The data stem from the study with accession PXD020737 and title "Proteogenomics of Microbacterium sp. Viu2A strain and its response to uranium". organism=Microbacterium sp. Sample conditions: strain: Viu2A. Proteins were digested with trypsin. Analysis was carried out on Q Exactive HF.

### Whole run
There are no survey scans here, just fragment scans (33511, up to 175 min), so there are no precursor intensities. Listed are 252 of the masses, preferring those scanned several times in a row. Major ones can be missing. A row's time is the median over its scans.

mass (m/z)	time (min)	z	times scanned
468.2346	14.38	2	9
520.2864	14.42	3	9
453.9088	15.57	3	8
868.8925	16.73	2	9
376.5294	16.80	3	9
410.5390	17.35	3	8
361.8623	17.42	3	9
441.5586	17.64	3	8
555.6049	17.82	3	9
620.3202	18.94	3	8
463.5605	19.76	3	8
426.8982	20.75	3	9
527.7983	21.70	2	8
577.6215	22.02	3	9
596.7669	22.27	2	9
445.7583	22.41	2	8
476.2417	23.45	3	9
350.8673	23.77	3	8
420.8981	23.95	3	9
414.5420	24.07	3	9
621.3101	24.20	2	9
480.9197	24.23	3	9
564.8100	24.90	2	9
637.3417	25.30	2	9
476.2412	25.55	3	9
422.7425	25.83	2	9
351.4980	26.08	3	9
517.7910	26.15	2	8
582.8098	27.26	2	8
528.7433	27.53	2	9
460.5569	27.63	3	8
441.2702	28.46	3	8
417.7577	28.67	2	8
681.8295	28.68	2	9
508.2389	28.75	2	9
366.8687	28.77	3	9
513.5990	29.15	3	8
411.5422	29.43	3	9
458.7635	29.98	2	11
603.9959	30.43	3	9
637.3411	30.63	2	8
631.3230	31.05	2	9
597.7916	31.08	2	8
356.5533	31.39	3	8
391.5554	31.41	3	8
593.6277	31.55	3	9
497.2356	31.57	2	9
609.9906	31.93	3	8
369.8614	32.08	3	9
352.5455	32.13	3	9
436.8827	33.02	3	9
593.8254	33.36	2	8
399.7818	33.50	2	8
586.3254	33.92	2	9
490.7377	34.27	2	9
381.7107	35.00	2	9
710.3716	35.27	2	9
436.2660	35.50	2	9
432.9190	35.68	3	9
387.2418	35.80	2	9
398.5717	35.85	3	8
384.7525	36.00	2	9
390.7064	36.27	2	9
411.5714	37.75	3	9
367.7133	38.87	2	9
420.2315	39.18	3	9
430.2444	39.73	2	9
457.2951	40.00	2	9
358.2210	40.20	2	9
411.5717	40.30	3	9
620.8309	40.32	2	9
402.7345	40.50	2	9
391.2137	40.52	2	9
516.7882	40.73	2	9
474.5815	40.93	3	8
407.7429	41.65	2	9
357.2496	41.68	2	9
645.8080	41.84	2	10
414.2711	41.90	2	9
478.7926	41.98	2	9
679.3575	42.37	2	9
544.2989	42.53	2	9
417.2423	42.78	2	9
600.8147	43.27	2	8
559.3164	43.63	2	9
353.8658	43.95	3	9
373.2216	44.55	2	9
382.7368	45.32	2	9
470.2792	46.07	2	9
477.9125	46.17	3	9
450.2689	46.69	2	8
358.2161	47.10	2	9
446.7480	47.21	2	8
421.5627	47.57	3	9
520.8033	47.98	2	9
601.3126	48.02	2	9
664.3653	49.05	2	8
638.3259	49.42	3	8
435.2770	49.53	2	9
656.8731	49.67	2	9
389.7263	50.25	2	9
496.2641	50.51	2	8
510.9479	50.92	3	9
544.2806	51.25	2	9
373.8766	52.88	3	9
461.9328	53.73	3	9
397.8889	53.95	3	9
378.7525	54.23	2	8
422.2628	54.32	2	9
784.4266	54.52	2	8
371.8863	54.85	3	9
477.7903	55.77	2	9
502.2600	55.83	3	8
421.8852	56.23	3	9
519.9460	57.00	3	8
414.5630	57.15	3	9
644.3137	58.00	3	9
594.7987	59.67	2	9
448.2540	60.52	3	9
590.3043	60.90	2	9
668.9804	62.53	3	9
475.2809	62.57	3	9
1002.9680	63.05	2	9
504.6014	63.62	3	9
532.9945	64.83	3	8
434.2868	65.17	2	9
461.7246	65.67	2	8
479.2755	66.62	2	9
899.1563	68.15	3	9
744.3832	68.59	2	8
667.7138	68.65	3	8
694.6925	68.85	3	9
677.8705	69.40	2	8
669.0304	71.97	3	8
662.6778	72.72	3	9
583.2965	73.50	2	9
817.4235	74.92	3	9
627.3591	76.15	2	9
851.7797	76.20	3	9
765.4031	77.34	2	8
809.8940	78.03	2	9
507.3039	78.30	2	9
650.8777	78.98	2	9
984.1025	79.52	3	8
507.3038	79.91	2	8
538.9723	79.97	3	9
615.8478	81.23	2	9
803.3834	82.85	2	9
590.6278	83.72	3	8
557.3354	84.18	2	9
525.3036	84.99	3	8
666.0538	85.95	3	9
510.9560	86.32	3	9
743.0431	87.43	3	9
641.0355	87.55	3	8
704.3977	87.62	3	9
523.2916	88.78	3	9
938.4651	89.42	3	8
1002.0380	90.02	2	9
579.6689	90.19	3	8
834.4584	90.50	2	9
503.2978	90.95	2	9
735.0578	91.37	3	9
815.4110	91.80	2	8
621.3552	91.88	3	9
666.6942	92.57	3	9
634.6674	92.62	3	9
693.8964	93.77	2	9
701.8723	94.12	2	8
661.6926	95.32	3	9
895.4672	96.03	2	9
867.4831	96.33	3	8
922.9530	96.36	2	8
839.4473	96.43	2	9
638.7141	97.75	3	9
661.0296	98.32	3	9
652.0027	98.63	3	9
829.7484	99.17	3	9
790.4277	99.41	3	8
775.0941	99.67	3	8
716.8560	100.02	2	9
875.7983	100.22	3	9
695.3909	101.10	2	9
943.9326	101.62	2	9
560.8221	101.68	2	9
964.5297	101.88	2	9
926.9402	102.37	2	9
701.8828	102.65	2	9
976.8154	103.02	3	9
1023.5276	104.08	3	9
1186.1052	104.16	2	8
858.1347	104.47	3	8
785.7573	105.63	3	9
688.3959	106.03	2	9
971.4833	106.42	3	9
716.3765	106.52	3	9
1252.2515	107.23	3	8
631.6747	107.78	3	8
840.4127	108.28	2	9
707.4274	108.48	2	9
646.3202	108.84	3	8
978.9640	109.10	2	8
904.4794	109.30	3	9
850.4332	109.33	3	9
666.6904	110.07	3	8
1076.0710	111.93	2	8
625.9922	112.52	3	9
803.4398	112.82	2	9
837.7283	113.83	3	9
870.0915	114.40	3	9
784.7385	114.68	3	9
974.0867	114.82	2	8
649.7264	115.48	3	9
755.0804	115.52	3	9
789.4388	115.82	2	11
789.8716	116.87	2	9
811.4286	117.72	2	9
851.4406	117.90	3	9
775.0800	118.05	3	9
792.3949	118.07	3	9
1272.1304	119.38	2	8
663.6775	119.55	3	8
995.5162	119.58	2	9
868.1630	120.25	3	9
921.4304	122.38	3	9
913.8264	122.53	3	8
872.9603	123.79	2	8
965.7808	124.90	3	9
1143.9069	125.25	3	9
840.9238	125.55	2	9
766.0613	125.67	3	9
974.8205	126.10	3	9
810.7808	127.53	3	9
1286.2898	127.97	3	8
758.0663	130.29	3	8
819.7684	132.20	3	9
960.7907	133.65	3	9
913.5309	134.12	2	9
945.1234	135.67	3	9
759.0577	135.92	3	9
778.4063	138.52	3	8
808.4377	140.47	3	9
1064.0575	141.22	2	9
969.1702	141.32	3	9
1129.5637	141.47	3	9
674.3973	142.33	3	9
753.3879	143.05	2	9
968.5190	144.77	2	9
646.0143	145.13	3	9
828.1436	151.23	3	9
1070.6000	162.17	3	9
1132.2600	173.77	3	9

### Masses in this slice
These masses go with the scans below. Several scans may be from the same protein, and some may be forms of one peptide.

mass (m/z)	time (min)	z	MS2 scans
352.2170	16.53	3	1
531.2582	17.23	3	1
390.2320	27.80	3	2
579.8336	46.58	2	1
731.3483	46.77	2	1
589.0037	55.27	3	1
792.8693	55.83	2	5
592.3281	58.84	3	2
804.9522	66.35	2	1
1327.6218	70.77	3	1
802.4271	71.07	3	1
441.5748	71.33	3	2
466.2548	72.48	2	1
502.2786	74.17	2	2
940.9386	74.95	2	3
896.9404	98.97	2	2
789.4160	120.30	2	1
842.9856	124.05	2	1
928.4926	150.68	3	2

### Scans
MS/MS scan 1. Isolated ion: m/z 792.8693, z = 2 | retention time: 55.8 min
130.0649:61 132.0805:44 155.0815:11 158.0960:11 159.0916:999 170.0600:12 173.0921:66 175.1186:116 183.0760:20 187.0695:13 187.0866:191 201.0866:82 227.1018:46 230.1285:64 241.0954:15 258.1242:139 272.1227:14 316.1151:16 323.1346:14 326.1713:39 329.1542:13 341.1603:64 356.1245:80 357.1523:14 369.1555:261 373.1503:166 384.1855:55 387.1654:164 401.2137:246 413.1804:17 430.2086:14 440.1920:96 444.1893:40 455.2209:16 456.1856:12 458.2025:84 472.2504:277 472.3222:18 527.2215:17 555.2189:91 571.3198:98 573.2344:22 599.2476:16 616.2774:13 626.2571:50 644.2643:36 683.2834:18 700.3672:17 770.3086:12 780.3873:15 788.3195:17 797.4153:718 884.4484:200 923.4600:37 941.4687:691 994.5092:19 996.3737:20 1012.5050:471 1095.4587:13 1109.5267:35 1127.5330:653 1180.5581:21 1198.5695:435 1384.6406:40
Annotated peaks: 175.12 -> y1 | 401.21 -> y3 | 472.25 -> y4 | 571.32 -> y5 | 700.37 -> y6 | 797.42 -> y7 | 884.45 -> y8 | 941.47 -> y9 | 1012.51 -> y10 | 1127.53 -> y11 | 1198.57 -> y12 | 1384.64 -> y13 | 201.09 -> b2 | 387.17 -> b3 | 458.20 -> b4 | 573.23 -> b5 | 644.26 -> b6 | 788.32 -> b8 | 384.19 -> y3-NH3 | 455.22 -> y4-NH3 | 780.39 -> y7-NH3 | 923.46 -> y9-H2O | 1109.53 -> y11-H2O | 1180.56 -> y12-H2O | 183.08 -> b2-H2O | 369.16 -> b3-H2O | 440.19 -> b4-H2O | 555.22 -> b5-H2O | 626.26 -> b6-H2O | 683.28 -> b7-H2O | 770.31 -> b8-H2O | 173.09 -> a2 | 430.21 -> a4 | 187.07 -> internal-AD | 227.10 -> internal-PE | 230.13 -> internal-AW-CO | 258.12 -> internal-AW | 326.17 -> internal-PEV | 373.15 -> internal-WAD | 444.19 -> internal-AWAD | 159.09 -> imm W
Best match: EAWADAGSPEVAPER
Reliability: 99%

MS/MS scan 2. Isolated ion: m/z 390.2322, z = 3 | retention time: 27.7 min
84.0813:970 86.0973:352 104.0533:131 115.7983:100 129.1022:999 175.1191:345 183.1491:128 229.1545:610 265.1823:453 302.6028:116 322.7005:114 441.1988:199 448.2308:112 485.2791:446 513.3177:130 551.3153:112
Annotated peaks: 175.12 -> y1 | 265.18 -> y4(2+) | 322.70 -> y5(2+) | 485.28 -> y8(2+) | 441.20 -> internal-PLDD | 84.08 -> imm K-NH3 | 86.10 -> imm L/I
Best match: KAPLDDVRVR
Reliability: 90%

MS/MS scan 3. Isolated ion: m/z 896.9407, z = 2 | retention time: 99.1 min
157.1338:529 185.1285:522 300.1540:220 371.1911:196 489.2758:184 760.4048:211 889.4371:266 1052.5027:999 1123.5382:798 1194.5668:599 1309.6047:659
Annotated peaks: 489.28 -> y5 | 760.40 -> y8 | 889.44 -> y9 | 1052.50 -> y10 | 1123.54 -> y11 | 1194.57 -> y12 | 1309.60 -> y13 | 185.13 -> b2 | 371.19 -> b4 | 157.13 -> a2 | 300.15 -> internal-LAD
Best match: ALADLDAAYEAAESAGVR
Reliability: 99%

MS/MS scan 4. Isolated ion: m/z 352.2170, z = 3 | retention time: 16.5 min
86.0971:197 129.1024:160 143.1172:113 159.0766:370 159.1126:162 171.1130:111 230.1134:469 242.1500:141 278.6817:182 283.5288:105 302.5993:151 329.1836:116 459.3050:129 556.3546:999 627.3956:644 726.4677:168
Annotated peaks: 459.31 -> y4 | 556.35 -> y5 | 278.68 -> y5(2+) | 627.40 -> y6 | 726.47 -> y7 | 329.18 -> b4 | 129.10 -> y1-H2O | 159.11 -> a2 | 143.12 -> internal-AV-CO | 159.08 -> internal-SA | 171.11 -> internal-AV | 230.11 -> internal-SAA | 242.15 -> internal-AAV
Best match: VSAAVAPGVRK
Reliability: 90%

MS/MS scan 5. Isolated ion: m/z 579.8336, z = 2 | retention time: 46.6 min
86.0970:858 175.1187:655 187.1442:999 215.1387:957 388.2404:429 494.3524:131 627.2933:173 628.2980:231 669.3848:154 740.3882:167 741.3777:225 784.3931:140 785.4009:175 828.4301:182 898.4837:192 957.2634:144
Annotated peaks: 175.12 -> y1 | 388.24 -> y3 | 215.14 -> b2 | 828.43 -> b9 | 669.38 -> y6-H2O | 187.14 -> a2 | 86.10 -> imm L/I
Best match: TLVSALADGRR
Reliability: 90%

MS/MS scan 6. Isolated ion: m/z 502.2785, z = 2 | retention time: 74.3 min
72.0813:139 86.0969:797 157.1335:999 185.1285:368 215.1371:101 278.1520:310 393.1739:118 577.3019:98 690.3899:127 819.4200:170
Annotated peaks: 278.15 -> y2 | 393.17 -> y3 | 577.30 -> y5 | 690.39 -> y6 | 819.42 -> y7 | 185.13 -> b2 | 157.13 -> a2 | 86.10 -> imm L/I
Best match: AIELAIDMK
Reliability: 99%

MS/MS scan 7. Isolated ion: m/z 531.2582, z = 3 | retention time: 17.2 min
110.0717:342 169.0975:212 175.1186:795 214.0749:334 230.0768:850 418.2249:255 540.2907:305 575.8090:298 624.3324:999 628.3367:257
Annotated peaks: 175.12 -> y1 | 628.34 -> y6 | 540.29 -> y10(2+) | 575.81 -> y11(2+) | 624.33 -> y12(2+) | 230.08 -> b2 | 169.10 -> internal-PA | 110.07 -> imm H
Best match: NDDPAHASRPGAIDR
Reliability: 90%

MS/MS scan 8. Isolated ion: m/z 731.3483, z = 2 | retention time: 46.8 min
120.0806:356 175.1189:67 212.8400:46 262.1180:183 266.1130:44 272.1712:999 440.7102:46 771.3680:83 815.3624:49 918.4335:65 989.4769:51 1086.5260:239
Annotated peaks: 175.12 -> y1 | 272.17 -> y2 | 771.37 -> y6 | 918.43 -> y7 | 989.48 -> y8 | 1086.53 -> y9 | 262.12 -> b2 | 120.08 -> imm F
Best match: FNNPAFQQQDPR
Reliability: 99%

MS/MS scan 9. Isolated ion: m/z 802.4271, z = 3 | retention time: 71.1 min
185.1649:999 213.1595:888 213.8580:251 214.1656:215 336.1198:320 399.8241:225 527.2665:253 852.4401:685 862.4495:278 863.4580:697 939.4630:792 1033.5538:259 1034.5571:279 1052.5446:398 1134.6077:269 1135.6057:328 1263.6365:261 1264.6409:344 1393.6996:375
Annotated peaks: none made
Best match: no confident match

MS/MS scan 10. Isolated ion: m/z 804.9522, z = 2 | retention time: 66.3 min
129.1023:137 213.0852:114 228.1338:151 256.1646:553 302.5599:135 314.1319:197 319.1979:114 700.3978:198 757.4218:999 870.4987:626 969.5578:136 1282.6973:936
Annotated peaks: 319.20 -> y3 | 700.40 -> y7 | 757.42 -> y8 | 870.50 -> y9 | 969.56 -> y10 | 1282.70 -> y13 | 256.16 -> b3 | 129.10 -> a2 | 213.09 -> internal-PD | 228.13 -> internal-VQ | 314.13 -> internal-PDT
Best match: VGVAPDTVLGPGVQTAK
Reliability: 90%

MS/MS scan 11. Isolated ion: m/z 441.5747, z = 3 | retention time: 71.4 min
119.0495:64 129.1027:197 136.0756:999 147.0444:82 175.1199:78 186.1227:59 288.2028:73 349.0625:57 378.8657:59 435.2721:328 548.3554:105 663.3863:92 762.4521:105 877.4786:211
Annotated peaks: 175.12 -> y1 | 288.20 -> y2 | 435.27 -> y3 | 548.36 -> y4 | 663.39 -> y5 | 762.45 -> y6 | 877.48 -> y7 | 186.12 -> internal-GK | 136.08 -> imm Y
Best match: YPGKDVDIFLR
Reliability: 99%

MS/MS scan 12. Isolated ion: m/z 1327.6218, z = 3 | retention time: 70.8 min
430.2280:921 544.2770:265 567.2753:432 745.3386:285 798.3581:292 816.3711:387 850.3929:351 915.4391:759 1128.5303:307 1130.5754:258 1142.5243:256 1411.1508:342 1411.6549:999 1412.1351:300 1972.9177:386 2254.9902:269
Annotated peaks: 430.23 -> y4 | 1411.15 -> y27(2+) | 745.34 -> b8 | 816.37 -> b9 | 915.44 -> b10 | 798.36 -> b9-H2O | 1142.52 -> b13-H2O | 567.28 -> internal-PPETAA | 1411.65 -> y27(2+) 13C
Best match: AAIEESGSAVSASPPETAAPADGDVEEAEIVDENKNPDAK
Reliability: 60%

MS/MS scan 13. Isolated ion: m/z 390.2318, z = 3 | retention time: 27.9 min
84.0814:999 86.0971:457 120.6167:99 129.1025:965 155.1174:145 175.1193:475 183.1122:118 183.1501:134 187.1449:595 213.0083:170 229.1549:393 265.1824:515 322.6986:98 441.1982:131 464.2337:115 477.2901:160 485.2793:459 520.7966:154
The same precursor as scan 2 and at about the same time. The peaks in common include scan 2's y1, y4(2+), y5(2+) and y8(2+).
Annotated peaks: 175.12 -> y1 | 265.18 -> y4(2+) | 322.70 -> y5(2+) | 485.28 -> y8(2+) | 520.80 -> y9(2+) | 183.11 -> b2-NH3 | 441.20 -> internal-PLDD | 84.08 -> imm K-NH3 | 86.10 -> imm L/I
Best match: KAPLDDVRVR
Reliability: 99%

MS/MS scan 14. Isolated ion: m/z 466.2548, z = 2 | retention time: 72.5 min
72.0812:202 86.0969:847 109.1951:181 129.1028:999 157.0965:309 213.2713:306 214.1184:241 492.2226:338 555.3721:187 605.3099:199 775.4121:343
Annotated peaks: 492.22 -> y4 | 605.31 -> y5 | 775.41 -> y7 | 157.10 -> b2 | 214.12 -> b3 | 129.10 -> a2 | 72.08 -> imm V | 86.10 -> imm L/I
Best match: GVGLLDMAR
Reliability: 99%

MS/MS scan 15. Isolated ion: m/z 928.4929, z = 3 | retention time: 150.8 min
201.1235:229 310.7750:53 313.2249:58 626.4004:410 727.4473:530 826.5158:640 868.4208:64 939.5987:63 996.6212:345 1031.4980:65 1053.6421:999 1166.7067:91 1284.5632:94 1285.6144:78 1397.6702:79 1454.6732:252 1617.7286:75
Annotated peaks: 626.40 -> y5 | 727.45 -> y6 | 826.52 -> y7 | 939.60 -> y8 | 996.62 -> y9 | 1053.64 -> y10 | 1284.56 -> b12 | 1397.67 -> b13 | 1454.67 -> b14 | 1617.73 -> b15 | 201.12 -> a2
Best match: DISGVDPRDDDVLGYLGGLVTPLLQR
Reliability: 90%

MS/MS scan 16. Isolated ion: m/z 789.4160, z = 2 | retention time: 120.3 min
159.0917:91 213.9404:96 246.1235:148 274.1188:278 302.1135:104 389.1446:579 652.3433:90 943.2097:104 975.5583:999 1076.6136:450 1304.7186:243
Annotated peaks: 652.34 -> y6 | 975.56 -> y9 | 1076.61 -> y10 | 1304.72 -> y12 | 274.12 -> b2 | 389.14 -> b3 | 246.12 -> a2 | 302.11 -> internal-WD | 159.09 -> imm W
Best match: SWDITPLLIGSYGR
Reliability: 90%

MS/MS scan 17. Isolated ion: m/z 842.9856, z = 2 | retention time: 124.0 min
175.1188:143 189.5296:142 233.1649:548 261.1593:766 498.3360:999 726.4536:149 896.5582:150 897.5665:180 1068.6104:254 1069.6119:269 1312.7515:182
Annotated peaks: 175.12 -> y1 | 498.34 -> y4 | 726.45 -> y6 | 896.56 -> y8 | 1068.61 -> y10 | 261.16 -> b2 | 233.16 -> a2 | 1069.61 -> y10 13C
Best match: IFLTAAGDGLLDPILR
Reliability: 90%

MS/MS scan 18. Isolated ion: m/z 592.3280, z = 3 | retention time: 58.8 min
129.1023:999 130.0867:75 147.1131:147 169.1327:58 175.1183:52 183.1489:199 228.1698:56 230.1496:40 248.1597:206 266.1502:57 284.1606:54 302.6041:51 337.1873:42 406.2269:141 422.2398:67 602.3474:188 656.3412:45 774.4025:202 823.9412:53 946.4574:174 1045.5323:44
Annotated peaks: 147.11 -> y1 | 248.16 -> y2 | 406.23 -> y4 | 602.35 -> y6 | 774.40 -> y14(2+) | 823.94 -> y15(2+) | 228.17 -> b2 | 129.10 -> y1-H2O | 130.09 -> y1-NH3 | 230.15 -> y2-H2O | 266.15 -> internal-PVS-H2O | 284.16 -> internal-PVS
Best match: KVFGDRIDEIPVSATK
Reliability: 90%

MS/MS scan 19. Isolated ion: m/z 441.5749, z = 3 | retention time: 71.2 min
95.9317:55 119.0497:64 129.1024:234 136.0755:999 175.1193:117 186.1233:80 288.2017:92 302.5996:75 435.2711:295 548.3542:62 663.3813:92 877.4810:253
Same precursor as scan 11 and at about the same time. Recurring here: scan 11's y1, y2, y3, y4, y5 and y7.
Annotated peaks: 175.12 -> y1 | 288.20 -> y2 | 435.27 -> y3 | 548.35 -> y4 | 663.38 -> y5 | 877.48 -> y7 | 186.12 -> internal-GK | 136.08 -> imm Y
Best match: YPGKDVDIFLR
Reliability: 99%

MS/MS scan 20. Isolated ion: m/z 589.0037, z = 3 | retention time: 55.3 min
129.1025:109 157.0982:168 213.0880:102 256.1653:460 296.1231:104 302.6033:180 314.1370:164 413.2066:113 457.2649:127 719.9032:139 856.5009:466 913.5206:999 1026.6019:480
Compared with scan 10, this peptide measures about 156.10 Da heavier. Shared peaks include scan 10's b3. Moved by the same mass: scan 10's y7 to 856.50 (y8 here), y8 to 913.52 (y9 here), y9 to 1026.60 (y10 here).
Annotated peaks: 856.50 -> y8 | 913.52 -> y9 | 457.26 -> y9(2+) | 1026.60 -> y10 | 719.90 -> y14(2+) | 157.10 -> b2 | 256.17 -> b3 | 129.10 -> a2 | 213.09 -> internal-PD | 296.12 -> internal-PDT-H2O | 314.14 -> internal-PDT
Best match: VGVAPDTVLGPGVQTAKR
Reliability: 90%

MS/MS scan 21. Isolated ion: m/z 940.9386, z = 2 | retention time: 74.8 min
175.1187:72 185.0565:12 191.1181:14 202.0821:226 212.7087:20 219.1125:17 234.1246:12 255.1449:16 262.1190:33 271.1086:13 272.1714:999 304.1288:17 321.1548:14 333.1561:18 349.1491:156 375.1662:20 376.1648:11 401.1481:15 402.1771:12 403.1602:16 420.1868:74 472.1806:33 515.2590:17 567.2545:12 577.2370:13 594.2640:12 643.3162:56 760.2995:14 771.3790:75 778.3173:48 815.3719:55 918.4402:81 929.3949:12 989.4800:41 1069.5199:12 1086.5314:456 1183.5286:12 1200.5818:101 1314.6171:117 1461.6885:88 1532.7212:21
Against scan 8, this peptide measures about 419.18 Da heavier. Shared peaks include scan 8's y1, y2, y6, y7, y8 and y9.
Annotated peaks: 175.12 -> y1 | 272.17 -> y2 | 515.26 -> y4 | 643.32 -> y5 | 771.38 -> y6 | 918.44 -> y7 | 989.48 -> y8 | 1086.53 -> y9 | 1200.58 -> y10 | 1314.62 -> y11 | 1461.69 -> y12 | 1532.72 -> y13 | 202.08 -> b2 | 349.15 -> b3 | 420.19 -> b4 | 567.25 -> b5 | 255.14 -> y2-NH3 | 185.06 -> b2-NH3 | 402.18 -> b4-H2O | 403.16 -> b4-NH3 | 778.32 -> b7-NH3 | 321.15 -> a3 | 191.12 -> internal-FA-CO | 219.11 -> internal-FA | 234.12 -> internal-NF-CO | 262.12 -> internal-NF | 333.16 -> internal-NFA
Best match: SNFAFNNPAFQQQDPR
Reliability: 99%

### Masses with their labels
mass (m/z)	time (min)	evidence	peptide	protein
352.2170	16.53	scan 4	VSAAVAPGVRK	aroB
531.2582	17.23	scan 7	NDDPAHASRPGAIDR	3-oxoacyl-[acyl-carrier-protein] synthase 2 (A0A4Y4B8S5)
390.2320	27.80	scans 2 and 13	KAPLDDVRVR	ABC transporter substrate-binding protein (A0AAD3ZZX5)
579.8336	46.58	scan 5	TLVSALADGRR	RNA-binding protein (A0ACD4B1L2)
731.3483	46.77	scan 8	FNNPAFQQQDPR	Bax inhibitor-1/YccA family protein (A0AAJ5VCX9)
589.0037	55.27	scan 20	VGVAPDTVLGPGVQTAKR	Oxidoreductase (A0A4Y4B4Y4)
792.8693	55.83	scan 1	EAWADAGSPEVAPER	3-oxoacyl-[acyl-carrier-protein] synthase 2 (A0A4Y4B8S5)
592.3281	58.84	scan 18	KVFGDRIDEIPVSATK	3-oxoacyl-[acyl-carrier-protein] synthase 2 (A0A4Y4B8S5)
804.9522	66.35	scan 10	VGVAPDTVLGPGVQTAK	Oxidoreductase (A0A4Y4B4Y4)
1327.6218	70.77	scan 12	AAIEESGSAVSASPPETAAPADGDVEEAEIVDENKNPDAK (uncertain)	Glycosyl transferase (A0AAD4A058), if the peptide is right
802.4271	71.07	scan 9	unassigned	-
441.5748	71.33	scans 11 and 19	YPGKDVDIFLR	Nucleotidyltransferase (A0ACD4B7N9)
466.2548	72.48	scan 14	GVGLLDMAR	Oxidoreductase (A0A4Y4B4Y4)
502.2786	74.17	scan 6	AIELAIDMK	aroB
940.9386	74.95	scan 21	SNFAFNNPAFQQQDPR	Bax inhibitor-1/YccA family protein (A0AAJ5VCX9)
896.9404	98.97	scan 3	ALADLDAAYEAAESAGVR	Enoyl-CoA hydratase/isomerase family protein (A0AAJ6ASG0)
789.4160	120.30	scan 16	SWDITPLLIGSYGR	Nucleotidyltransferase (A0ACD4B7N9)
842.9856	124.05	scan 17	IFLTAAGDGLLDPILR	Nucleotidyltransferase (A0ACD4B7N9)
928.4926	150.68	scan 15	DISGVDPRDDDVLGYLGGLVTPLLQR	Enoyl-CoA hydratase/isomerase family protein (A0AAJ6ASG0)

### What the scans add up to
- Scans 1, 7 and 18: 3 peptides of 3-oxoacyl-[acyl-carrier-protein] synthase 2 (F6W70_09200, A0A4Y4B8S5, Microbacterium maritypicum). These scans cover residues 84-98, 211-225 and 319-334 of its 412 residues.
- Scans 3 and 15: 2 peptides of Enoyl-CoA hydratase/isomerase family protein (PWF71_05025, A0AAJ6ASG0, Microbacterium maritypicum). These scans cover residues 28-45 and 61-86 of its 256 residues.
- Scans 4 and 6: 2 peptides of 3-dehydroquinate synthase (aroB, A0AAD3ZZV6, Microbacterium maritypicum). These scans cover residues 26-36 and 221-229 of its 362 residues.
- Scans 8 and 21: 2 peptides of Bax inhibitor-1/YccA family protein (PWF71_04670, A0AAJ5VCX9, Microbacterium maritypicum). These scans cover residues 2-17 of its 308 residues.
- Scans 10, 14 and 20: 3 peptides of Oxidoreductase (MLI01_06470, A0A4Y4B4Y4, Microbacterium maritypicum). These scans cover residues 122-139 and 313-321 of its 379 residues.
- Scans 11, 16, 17 and 19: 3 peptides of Nucleotidyltransferase (NMQ05_03180, A0ACD4B7N9, Microbacterium maritypicum). These scans cover residues 44-57, 62-72 and 246-261 of its 348 residues.